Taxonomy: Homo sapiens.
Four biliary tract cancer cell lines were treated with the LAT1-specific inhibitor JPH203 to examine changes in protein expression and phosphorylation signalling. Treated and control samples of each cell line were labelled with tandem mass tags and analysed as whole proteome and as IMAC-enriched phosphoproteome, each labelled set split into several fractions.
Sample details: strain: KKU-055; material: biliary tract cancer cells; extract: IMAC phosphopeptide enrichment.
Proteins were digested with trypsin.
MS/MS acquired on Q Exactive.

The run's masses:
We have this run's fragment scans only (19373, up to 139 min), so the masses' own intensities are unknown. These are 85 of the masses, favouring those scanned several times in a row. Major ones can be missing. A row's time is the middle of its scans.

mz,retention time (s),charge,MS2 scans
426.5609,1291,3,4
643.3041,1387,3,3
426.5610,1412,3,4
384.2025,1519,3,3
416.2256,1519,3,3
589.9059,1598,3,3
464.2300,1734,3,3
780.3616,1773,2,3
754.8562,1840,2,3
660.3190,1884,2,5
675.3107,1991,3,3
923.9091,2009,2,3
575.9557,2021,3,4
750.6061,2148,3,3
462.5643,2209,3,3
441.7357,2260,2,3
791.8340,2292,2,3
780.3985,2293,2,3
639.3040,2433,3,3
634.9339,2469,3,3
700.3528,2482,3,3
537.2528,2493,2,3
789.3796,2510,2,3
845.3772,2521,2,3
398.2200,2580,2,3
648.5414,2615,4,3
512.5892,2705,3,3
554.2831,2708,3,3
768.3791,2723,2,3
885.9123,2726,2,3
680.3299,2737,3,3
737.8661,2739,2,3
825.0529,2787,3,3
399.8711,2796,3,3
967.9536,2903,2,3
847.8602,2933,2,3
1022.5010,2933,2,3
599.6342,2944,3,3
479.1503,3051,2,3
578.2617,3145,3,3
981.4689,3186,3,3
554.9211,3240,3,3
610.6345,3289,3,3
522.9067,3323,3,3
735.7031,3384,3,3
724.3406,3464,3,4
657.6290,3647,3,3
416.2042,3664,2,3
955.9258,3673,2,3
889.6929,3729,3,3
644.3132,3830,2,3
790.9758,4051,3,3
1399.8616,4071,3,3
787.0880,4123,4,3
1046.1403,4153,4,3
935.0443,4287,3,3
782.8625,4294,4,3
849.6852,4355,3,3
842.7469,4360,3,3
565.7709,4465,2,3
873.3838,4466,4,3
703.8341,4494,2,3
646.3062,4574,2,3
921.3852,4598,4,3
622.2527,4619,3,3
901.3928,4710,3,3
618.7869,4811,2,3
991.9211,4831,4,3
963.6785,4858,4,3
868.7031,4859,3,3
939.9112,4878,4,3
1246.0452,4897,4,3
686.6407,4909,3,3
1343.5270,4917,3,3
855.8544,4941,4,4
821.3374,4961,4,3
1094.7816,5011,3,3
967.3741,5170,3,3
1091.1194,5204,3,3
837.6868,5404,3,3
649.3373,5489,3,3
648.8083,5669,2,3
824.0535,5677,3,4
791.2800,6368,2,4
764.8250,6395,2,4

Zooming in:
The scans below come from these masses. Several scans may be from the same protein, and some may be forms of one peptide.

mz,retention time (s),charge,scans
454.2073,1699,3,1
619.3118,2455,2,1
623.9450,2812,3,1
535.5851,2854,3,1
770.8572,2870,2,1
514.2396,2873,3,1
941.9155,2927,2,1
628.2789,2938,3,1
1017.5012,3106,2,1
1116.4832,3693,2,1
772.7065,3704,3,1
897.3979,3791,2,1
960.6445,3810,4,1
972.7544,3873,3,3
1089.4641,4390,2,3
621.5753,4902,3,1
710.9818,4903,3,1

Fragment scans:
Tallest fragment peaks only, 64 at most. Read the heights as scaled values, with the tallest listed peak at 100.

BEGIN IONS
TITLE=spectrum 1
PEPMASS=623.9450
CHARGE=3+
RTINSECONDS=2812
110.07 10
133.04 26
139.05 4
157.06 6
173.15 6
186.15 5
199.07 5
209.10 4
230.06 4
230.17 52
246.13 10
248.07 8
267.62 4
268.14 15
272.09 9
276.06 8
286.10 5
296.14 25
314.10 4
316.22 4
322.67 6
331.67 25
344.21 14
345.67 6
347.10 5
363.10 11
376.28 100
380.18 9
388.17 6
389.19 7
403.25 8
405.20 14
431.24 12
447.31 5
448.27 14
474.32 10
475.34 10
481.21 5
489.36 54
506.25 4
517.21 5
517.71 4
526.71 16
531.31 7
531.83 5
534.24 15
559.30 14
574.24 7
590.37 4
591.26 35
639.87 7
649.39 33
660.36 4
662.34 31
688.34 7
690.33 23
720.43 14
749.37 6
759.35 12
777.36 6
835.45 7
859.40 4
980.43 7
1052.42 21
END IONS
Ion assignments: imm(H) (110.07) | imm(C(cam)) (133.04) | SC[+57.0215]-H2O internal (230.06) | cleaved tag (230.17) | SC[+57.0215] internal (248.07) | b4-H3PO4 2+ (267.62) | b2-H3PO4 (268.14) | C[+57.0215]D internal (276.06) | b5-H3PO4 2+ (296.14) | b6-H3PO4 2+ (345.67) | C[+57.0215]DA internal (347.10) | SC[+57.0215]D internal (363.10) | y1 (376.28) | b7-H3PO4 2+ (389.19) | b3-H3PO4 (405.20) | y2 (489.36) | b9-H3PO4 2+ (526.71) | b4-H3PO4 (534.24) | b5-H3PO4 (591.26) | y3 (649.39) | b6-H3PO4 (690.33) | y4 (720.43) | b7-H3PO4 (777.36) | y5 (835.45) | b9-H3PO4 (1052.42)
Potential peptides: {"[+42.0106]-S[+79.9663]RHEGVSC[+57.0215]DAC[+57.0215]LK[+229.1629]": 0.99}

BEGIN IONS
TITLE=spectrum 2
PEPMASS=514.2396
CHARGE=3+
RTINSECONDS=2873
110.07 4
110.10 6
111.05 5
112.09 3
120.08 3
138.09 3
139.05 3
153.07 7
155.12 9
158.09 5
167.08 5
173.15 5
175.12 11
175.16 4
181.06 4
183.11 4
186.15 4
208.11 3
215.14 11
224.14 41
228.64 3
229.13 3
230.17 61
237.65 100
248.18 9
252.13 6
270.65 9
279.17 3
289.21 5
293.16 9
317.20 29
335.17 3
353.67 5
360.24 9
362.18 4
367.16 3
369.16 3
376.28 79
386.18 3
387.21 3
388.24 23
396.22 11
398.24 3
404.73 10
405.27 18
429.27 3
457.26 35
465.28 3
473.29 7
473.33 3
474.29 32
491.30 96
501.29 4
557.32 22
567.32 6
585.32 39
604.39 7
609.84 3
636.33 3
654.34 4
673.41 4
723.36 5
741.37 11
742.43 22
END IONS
Ion assignments: cleaved tag (230.17) | a1 (289.21) | b1 (317.20) | a2 (360.24) | y1 (376.28) | b2 (388.24) | b3-H3PO4 (457.26) | y2-H2O (473.29) | y2 (491.30) | b4-H3PO4 (585.32) | y3 (604.39) | y4-H3PO4 (673.41)
Potential peptides: {"[+229.1629]-SAS[+79.9663]QSS[+79.9663]LDK[+229.1629]": 0.70, "[+229.1629]-SAS[+79.9663]QS[+79.9663]SLDK[+229.1629]": 0.30}

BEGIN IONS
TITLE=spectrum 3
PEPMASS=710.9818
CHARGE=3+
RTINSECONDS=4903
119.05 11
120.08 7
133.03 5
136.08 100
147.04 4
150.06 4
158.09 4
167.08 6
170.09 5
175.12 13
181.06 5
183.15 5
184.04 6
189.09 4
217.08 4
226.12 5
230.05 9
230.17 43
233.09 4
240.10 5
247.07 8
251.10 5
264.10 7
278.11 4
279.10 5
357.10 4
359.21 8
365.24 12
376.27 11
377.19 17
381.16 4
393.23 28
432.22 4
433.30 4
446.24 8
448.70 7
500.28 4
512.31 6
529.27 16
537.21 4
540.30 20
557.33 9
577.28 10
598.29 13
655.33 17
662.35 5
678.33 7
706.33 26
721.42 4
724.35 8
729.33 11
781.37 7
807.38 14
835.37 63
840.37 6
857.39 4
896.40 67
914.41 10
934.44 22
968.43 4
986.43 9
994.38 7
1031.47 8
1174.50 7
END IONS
Ion assignments: y1-NH3 (158.09) | y1 (175.12) | cleaved tag (230.17) | b1 (359.21) | y3 (432.22) | b2 (446.24) | y4 (529.27) | b3 (577.28) | y5-H3PO4 (598.29) | a4 (678.33) | b4 (706.33) | y6-H3PO4 (729.33) | a5 (807.38) | b5 (835.37) | y7-H3PO4 (857.39) | b6 (934.44) | y8-H3PO4 (986.43)
Potential peptides: {"[+229.1629]-ESMEEVIEQMS[+79.9663]PQER": 0.99}

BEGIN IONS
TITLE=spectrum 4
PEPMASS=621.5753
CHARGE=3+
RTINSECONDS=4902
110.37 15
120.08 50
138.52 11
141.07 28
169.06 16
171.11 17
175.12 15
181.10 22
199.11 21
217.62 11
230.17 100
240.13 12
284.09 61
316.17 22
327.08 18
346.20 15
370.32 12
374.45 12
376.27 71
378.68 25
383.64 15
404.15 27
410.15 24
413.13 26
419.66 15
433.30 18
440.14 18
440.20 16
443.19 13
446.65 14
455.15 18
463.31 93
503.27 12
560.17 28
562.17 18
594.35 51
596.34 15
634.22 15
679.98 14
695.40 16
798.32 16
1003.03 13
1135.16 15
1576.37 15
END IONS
Ion assignments: nothing assigned
Potential peptides: no reliable match

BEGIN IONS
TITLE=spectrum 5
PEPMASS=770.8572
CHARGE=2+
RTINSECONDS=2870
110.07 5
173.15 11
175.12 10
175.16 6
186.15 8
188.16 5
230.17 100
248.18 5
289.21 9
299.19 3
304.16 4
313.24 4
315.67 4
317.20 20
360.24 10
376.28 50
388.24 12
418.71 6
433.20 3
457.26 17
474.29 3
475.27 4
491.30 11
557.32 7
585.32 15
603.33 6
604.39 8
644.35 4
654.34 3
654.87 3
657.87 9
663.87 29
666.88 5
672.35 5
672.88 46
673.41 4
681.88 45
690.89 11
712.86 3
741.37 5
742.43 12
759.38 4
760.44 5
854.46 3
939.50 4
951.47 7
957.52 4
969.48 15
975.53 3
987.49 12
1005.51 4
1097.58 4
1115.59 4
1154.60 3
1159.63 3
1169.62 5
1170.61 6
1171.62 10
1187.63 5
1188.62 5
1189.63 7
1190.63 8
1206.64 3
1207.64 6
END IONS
Ion assignments: cleaved tag (230.17) | a1 (289.21) | b1 (317.20) | a2 (360.24) | y1 (376.28) | b2 (388.24) | b3-H2O (457.26) | b3 (475.27) | y2 (491.30) | b4-H2O (585.32) | b4 (603.33) | y3 (604.39) | b5-H3PO4 (672.35) | y4-H3PO4 (673.41)
Potential peptides: {"[+229.1629]-SASQS[+79.9663]S[+79.9663]LDK[+229.1629]": 0.80, "[+229.1629]-SAS[+79.9663]QSS[+79.9663]LDK[+229.1629]": 0.15}

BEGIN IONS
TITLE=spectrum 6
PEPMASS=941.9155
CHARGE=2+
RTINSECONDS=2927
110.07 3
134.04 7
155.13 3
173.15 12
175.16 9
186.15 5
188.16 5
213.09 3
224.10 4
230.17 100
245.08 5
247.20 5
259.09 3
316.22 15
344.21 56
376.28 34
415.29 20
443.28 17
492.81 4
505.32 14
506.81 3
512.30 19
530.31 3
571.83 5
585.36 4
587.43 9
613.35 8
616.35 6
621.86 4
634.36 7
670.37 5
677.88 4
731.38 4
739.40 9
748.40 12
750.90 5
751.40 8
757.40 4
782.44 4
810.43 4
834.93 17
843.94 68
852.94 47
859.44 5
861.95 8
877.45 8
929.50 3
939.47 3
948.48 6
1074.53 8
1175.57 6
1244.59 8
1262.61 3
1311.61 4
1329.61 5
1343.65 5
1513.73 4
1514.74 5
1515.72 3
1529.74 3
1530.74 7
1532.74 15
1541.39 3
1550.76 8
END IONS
Ion assignments: cleaved tag (230.17) | a1 (316.22) | b1 (344.21) | y1 (376.28) | a2 (415.29) | b2 (443.28) | y2 (505.32) | b3-H3PO4 (512.30) | b4-H3PO4 (613.35) | y3-H2O (616.35) | y3 (634.36) | b5-H3PO4 (670.37) | y4-NH3 (731.38) | y4 (748.40) | y5-H2O (859.44) | y5 (877.45) | y6 (948.48) | y8-H3PO4 (1074.53) | y9-H3PO4 (1175.57)
Potential peptides: {"[+229.1629]-NVS[+79.9663]TGS[+79.9663]AENEEK[+229.1629]": 0.85, "[+229.1629]-NVST[+79.9663]GS[+79.9663]AENEEK[+229.1629]": 0.10}

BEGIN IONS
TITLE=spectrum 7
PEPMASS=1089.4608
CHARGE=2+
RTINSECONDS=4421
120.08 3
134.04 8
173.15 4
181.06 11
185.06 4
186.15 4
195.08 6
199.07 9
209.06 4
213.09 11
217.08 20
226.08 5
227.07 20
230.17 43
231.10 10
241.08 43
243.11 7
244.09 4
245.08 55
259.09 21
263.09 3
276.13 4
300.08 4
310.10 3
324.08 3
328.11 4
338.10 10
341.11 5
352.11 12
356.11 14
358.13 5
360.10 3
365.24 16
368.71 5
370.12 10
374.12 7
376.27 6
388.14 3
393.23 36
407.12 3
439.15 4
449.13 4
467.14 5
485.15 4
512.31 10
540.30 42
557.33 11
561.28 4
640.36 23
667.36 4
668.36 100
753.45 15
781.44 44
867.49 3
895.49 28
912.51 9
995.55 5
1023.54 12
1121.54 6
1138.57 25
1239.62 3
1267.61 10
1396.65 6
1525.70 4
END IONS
Ion assignments: nothing assigned
Potential peptides: no reliable match

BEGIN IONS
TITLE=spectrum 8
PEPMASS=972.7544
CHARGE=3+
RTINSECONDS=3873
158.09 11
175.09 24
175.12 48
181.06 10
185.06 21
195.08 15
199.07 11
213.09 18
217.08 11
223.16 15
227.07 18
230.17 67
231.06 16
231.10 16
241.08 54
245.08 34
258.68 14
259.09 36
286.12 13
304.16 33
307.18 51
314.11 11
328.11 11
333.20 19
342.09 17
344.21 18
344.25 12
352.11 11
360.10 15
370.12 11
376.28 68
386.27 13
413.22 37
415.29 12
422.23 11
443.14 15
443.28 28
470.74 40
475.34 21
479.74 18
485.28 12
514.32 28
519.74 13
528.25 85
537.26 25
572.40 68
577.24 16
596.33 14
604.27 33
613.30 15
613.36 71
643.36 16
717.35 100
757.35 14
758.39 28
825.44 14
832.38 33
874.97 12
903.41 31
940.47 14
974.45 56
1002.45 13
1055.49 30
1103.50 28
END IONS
Ion assignments: nothing assigned
Potential peptides: unassigned

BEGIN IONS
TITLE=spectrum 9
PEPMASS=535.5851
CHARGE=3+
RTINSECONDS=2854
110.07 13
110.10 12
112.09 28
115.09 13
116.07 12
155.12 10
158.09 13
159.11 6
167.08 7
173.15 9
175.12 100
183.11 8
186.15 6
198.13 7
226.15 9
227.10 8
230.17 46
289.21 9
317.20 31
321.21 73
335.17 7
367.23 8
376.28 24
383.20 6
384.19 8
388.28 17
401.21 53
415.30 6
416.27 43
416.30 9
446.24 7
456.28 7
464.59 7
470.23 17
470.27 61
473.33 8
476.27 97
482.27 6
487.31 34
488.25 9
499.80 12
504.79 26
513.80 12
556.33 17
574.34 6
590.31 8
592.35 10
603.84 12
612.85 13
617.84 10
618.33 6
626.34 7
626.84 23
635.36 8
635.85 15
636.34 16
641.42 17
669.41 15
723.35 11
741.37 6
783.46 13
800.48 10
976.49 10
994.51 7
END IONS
Ion assignments: imm(R-NH3) (112.09) | y1-NH3 (158.09) | y1 (175.12) | cleaved tag (230.17) | a1 (289.21) | b1 (317.20) | y3-H2O (383.20) | y3-NH3 (384.19) | a2 (388.28) | y3 (401.21) | b2 (416.27) | y4-H3PO4 (470.23) | b3 (487.31) | b4-H3PO4 (556.33) | y5-H3PO4 (626.34) | b5-H3PO4 (669.41) | b6-H3PO4 (783.46)
Potential peptides: {"[+229.1629]-SVAS[+79.9663]LNRS[+79.9663]PER": 0.99}

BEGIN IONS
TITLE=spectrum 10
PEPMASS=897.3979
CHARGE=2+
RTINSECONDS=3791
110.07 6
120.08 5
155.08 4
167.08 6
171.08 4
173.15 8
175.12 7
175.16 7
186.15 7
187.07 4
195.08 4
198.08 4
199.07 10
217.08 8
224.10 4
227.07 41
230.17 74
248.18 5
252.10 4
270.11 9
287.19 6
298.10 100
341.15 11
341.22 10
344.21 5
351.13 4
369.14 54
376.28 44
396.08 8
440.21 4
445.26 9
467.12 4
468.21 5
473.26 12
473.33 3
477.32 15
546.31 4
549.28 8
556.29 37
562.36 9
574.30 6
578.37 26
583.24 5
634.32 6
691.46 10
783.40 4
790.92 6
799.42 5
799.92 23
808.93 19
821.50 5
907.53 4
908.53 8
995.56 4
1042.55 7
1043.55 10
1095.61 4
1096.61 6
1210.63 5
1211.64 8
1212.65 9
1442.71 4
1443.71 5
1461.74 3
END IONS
Ion assignments: cleaved tag (230.17) | b1 (287.19) | b2 (344.21) | y1 (376.28) | a3 (445.26) | b3 (473.26) | b4-H3PO4 (556.29) | y2 (562.36) | y7-H3PO4 (1042.55)
Potential peptides: {"[+229.1629]-GGET[+79.9663]PGS[+79.9663]EQWK[+229.1629]": 0.99}

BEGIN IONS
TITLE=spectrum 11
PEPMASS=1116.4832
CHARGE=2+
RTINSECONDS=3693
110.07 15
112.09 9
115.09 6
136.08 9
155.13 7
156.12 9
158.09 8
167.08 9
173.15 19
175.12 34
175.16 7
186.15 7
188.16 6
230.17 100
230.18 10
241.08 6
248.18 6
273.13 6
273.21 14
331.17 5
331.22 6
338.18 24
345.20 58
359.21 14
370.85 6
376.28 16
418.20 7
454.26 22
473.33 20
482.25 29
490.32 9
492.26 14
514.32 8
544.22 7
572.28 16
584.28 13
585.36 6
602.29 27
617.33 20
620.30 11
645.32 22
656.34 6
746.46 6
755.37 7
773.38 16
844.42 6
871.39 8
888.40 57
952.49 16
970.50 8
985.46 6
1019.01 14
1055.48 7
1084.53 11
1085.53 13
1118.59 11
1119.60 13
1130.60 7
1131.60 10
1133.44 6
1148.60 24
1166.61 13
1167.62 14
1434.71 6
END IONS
Ion assignments: imm(H) (110.07) | imm(R-NH3) (112.09) | imm(Y) (136.08) | y1-NH3 (158.09) | y1 (175.12) | cleaved tag (230.17) | y3-H3PO4 (331.17) | b1 (345.20) | y4-H3PO4 (418.20) | a2 (454.26) | b2 (482.25) | HYQD internal (544.22) | y6-H3PO4 (602.29) | a3 (617.33) | b3 (645.32) | b4-H2O (755.37) | b4 (773.38) | b5 (888.40) | b6 (985.46) | b7 (1084.53) | b7 isotope (1085.53) | b11-H3PO4 (1434.71)
Potential peptides: {"[+229.1629]-DHYQDPVPGIT[+79.9663]PSSSS[+79.9663]R": 0.65, "[+229.1629]-DHYQDPVPGIT[+79.9663]PSSS[+79.9663]SR": 0.25, "[+229.1629]-DHYQDPVPGIT[+79.9663]PSS[+79.9663]SSR": 0.05}

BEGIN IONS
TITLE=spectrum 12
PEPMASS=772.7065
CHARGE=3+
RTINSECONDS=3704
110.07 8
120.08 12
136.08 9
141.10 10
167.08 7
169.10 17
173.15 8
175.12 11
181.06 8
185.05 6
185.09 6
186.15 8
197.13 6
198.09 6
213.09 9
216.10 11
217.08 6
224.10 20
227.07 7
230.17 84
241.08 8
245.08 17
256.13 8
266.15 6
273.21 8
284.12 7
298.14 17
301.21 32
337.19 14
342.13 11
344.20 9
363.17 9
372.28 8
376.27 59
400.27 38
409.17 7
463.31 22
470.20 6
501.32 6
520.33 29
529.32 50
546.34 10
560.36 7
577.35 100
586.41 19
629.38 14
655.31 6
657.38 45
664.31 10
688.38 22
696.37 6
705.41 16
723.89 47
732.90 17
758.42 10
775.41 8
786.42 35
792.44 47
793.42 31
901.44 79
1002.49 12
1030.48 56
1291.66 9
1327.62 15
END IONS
Ion assignments: SQ-H2O internal (198.09) | SQ internal (216.10) | ED-CO internal (217.08) | ED-H2O internal (227.07) | cleaved tag (230.17) | ED internal (245.08) | a1 (273.21) | b1 (301.21) | y5-H2O 2+ (344.20) | a2 (372.28) | y1 (376.27) | b2 (400.27) | y2 (463.31) | a3 (501.32) | y3 (520.33) | b3 (529.32) | y4 (577.35) | a4 (629.38) | b4 (657.38) | y5-NH3 (688.38) | y5 (705.41) | a5 (758.42) | y6-NH3 (775.41) | b5 (786.42) | y6 (792.44) | b6 (901.44) | a7 (1002.49) | b7 (1030.48) | b10-H3PO4 (1327.62)
Potential peptides: {"[+229.1629]-AVEQEDELS[+79.9663]DVSQGGSK[+229.1629]": 0.99}

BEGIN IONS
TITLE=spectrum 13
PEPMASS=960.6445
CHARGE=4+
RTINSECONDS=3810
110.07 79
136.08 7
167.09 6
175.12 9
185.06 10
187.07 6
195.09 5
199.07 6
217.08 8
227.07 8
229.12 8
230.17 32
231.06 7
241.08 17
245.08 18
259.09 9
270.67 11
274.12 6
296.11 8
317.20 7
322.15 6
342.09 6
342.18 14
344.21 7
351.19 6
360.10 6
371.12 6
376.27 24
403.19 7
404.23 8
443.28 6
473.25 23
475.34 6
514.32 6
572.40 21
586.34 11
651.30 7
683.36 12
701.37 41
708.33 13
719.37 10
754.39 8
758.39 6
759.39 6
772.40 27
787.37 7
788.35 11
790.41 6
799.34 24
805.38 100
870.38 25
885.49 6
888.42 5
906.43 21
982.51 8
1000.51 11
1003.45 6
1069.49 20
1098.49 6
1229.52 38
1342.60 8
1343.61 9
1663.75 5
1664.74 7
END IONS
Ion assignments: imm(H) (110.07) | imm(Y) (136.08) | GH-CO internal (167.09) | y1 (175.12) | DA internal (187.07) | GH internal (195.09) | SE-H2O internal (199.07) | SE internal (217.08) | LD internal (229.12) | cleaved tag (230.17) | IC[+57.0215] internal (274.12) | b1 (317.20) | PSH internal (322.15) | y8 2+ (403.19) | b2 (404.23) | b3-H3PO4 (473.25) | b4-H3PO4 (586.34) | y6 (651.30) | b5-H3PO4 (701.37) | y7 (708.33) | b6-H3PO4 (772.40) | y8-H2O (787.37) | y8-NH3 (788.35) | b5 (799.34) | y8 (805.38) | b6 (870.38) | b7-H3PO4 (885.49) | y9-H2O (888.42) | y9 (906.43) | b8-H3PO4 (1000.51) | y10 (1069.49) | b8 (1098.49) | y11 (1229.52) | y12 (1342.60) | y12 isotope (1343.61) | y15 (1663.75) | y15 isotope (1664.74)
Potential peptides: {"[+229.1629]-SSS[+79.9663]LDALDADSEGEGHS[+79.9663]EPSHIC[+57.0215]YTPGSQSSSR": 0.50, "[+229.1629]-SSS[+79.9663]LDALDADS[+79.9663]EGEGHSEPSHIC[+57.0215]YTPGSQSSSR": 0.40}

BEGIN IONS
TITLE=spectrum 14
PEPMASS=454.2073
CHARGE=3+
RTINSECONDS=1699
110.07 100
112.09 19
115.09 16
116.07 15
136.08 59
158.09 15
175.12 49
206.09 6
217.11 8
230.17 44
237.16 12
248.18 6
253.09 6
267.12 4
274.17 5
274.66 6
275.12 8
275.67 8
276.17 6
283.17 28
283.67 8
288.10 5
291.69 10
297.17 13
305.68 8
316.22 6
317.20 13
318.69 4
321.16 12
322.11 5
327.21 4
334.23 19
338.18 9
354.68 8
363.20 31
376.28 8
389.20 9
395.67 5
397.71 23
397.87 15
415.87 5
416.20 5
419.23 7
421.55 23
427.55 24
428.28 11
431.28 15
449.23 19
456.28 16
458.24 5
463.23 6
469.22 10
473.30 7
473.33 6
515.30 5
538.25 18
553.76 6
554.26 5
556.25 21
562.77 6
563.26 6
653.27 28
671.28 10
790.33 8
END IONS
Ion assignments: imm(H) (110.07) | imm(R-NH3) (112.09) | imm(Y) (136.08) | y1-NH3 (158.09) | y1 (175.12) | cleaved tag (230.17) | b2 2+ (237.16) | HD internal (253.09) | b3-NH3 2+ (297.17) | b3 2+ (305.68) | b1 (317.20) | y2-NH3 (321.16) | y2 (338.18) | b4-NH3 2+ (354.68) | b4 2+ (363.20) | y6-H3PO4 2+ (395.67) | b5-H3PO4 2+ (397.71) | parent-H3PO4 3+ (421.55) | b2-NH3 (456.28) | b6-H3PO4 2+ (463.23) | y3 (469.22) | b2 (473.30) | y4-H3PO4 (538.25) | y5-H3PO4 (653.27) | y6-H3PO4 (790.33)
Potential peptides: {"[+229.1629]-SRHDS[+79.9663]MYR": 0.95}

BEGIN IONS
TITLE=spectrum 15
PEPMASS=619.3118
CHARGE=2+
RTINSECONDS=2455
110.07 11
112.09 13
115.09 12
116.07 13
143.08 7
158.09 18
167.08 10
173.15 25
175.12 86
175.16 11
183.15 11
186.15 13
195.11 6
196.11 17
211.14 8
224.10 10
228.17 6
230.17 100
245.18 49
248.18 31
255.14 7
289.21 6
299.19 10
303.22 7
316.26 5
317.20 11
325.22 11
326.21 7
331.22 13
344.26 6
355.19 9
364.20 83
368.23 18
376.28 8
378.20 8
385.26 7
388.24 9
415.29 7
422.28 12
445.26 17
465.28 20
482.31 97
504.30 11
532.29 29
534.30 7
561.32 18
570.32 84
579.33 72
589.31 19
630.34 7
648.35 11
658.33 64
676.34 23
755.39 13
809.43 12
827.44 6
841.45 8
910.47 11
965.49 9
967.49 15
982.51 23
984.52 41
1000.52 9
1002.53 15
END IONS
Ion assignments: imm(R-NH3) (112.09) | y1-NH3 (158.09) | y1 (175.12) | cleaved tag (230.17) | a1 (303.22) | b1 (331.22) | y3-NH3 (368.23) | y3 (385.26) | b2 (388.24) | b3 (445.26) | y4-NH3 (465.28) | y4 (482.31) | a4 (504.30) | b4 (532.29) | a5 (561.32) | parent-H3PO4 2+ (570.32) | b5 (589.31) | b6-H3PO4 (658.33) | b7-H3PO4 (755.39) | y9-H3PO4 (809.43)
Potential peptides: {"[+229.1629]-TGGSGS[+79.9663]PPLR": 0.99}

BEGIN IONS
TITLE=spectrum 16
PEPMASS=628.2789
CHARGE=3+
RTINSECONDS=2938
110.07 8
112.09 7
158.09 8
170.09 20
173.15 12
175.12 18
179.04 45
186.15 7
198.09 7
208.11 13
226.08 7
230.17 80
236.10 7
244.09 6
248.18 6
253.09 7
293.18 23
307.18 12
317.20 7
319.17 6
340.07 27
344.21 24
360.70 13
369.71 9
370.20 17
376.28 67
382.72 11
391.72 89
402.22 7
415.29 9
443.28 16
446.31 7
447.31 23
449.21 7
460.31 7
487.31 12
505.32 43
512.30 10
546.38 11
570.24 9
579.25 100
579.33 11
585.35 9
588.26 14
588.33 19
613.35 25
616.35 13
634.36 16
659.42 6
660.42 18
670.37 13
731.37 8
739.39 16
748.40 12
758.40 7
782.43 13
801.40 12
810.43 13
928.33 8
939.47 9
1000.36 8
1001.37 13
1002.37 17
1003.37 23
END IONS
Same neutral mass as scan 6, in a different charge state and at about the same time. The peaks in common include that scan's b1, b2, y1, y2, y3 and y4.
Ion assignments: cleaved tag (230.17) | b1 (344.21) | y1 (376.28) | a2 (415.29) | b2 (443.28) | y2-H2O (487.31) | y2 (505.32) | b3-H3PO4 (512.30) | b4-H3PO4 (613.35) | y3-H2O (616.35) | y3 (634.36) | b5-H3PO4 (670.37) | y4-NH3 (731.37) | y4 (748.40)
Potential peptides: {"[+229.1629]-NVS[+79.9663]TGS[+79.9663]AENEEK[+229.1629]": 0.85, "[+229.1629]-NVST[+79.9663]GS[+79.9663]AENEEK[+229.1629]": 0.15}

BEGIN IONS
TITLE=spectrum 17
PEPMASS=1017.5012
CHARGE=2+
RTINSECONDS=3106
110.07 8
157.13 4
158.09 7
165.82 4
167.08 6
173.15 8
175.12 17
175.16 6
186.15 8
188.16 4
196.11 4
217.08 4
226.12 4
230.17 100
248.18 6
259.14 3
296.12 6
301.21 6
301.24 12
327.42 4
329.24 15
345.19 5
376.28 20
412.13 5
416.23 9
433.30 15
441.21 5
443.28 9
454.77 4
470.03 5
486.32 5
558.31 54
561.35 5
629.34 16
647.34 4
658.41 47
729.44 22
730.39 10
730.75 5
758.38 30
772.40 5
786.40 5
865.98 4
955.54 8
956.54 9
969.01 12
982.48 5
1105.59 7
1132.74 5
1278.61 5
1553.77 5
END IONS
Ion assignments: PQ internal (226.12) | cleaved tag (230.17) | a1 (301.24) | b1 (329.24) | y1 (376.28) | y2 (433.30) | b2 (443.28) | b3 (558.31) | y3 (561.35) | b4 (629.34) | y4 (658.41) | y5 (729.44) | a5 (730.39) | b5 (758.38) | y7 (955.54) | y7 isotope (956.54) | b11-H3PO4 (1278.61)
Potential peptides: {"[+229.1629]-VNDAEPGS[+79.9663]PEAPQGK[+229.1629]": 0.99}

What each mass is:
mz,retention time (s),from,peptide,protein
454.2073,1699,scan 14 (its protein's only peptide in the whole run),[+229.1629]-SRHDS[+79.9663]MYR,DCUN1D4 (rests on one peptide)
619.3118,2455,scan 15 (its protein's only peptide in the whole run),[+229.1629]-TGGSGS[+79.9663]PPLR,RUSC2 (rests on one peptide)
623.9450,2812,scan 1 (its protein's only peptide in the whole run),[+42.0106]-S[+79.9663]RHEGVSC[+57.0215]DAC[+57.0215]LK[+229.1629],KCMF1 (rests on one peptide)
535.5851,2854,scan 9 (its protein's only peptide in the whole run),[+229.1629]-SVAS[+79.9663]LNRS[+79.9663]PER,PTPN13 (rests on one peptide)
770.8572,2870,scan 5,[+229.1629]-SASQS[+79.9663]S[+79.9663]LDK[+229.1629] (site uncertain),SPAG9
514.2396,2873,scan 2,[+229.1629]-SAS[+79.9663]QSS[+79.9663]LDK[+229.1629] (site uncertain),SPAG9
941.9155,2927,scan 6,[+229.1629]-NVS[+79.9663]TGS[+79.9663]AENEEK[+229.1629] (site uncertain),SPAG9
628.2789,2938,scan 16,[+229.1629]-NVS[+79.9663]TGS[+79.9663]AENEEK[+229.1629] (site uncertain),SPAG9
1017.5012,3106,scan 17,[+229.1629]-VNDAEPGS[+79.9663]PEAPQGK[+229.1629],DDX51
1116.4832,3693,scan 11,[+229.1629]-DHYQDPVPGIT[+79.9663]PSSSS[+79.9663]R (site uncertain),SUPT6H
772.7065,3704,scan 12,[+229.1629]-AVEQEDELS[+79.9663]DVSQGGSK[+229.1629],SPAG9
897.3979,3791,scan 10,[+229.1629]-GGET[+79.9663]PGS[+79.9663]EQWK[+229.1629],SPAG9
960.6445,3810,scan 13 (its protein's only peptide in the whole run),[+229.1629]-SSS[+79.9663]LDALDADSEGEGHS[+79.9663]EPSHIC[+57.0215]YTPGSQSSSR (site uncertain),ARHGEF28 (rests on one peptide)
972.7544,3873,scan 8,unknown,-
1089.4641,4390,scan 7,unknown,-
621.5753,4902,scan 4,unknown,-
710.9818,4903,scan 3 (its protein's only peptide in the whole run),[+229.1629]-ESMEEVIEQMS[+79.9663]PQER,ZFP3 (rests on one peptide)

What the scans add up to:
- Scans 2, 5, 6, 10, 12 and 16: 4 peptides of C-Jun-amino-terminal kinase-interacting protein 4 (SPAG9, O60271). These scans cover residues 223-233, 257-273, 327-338 and 728-736 of its 1321 residues.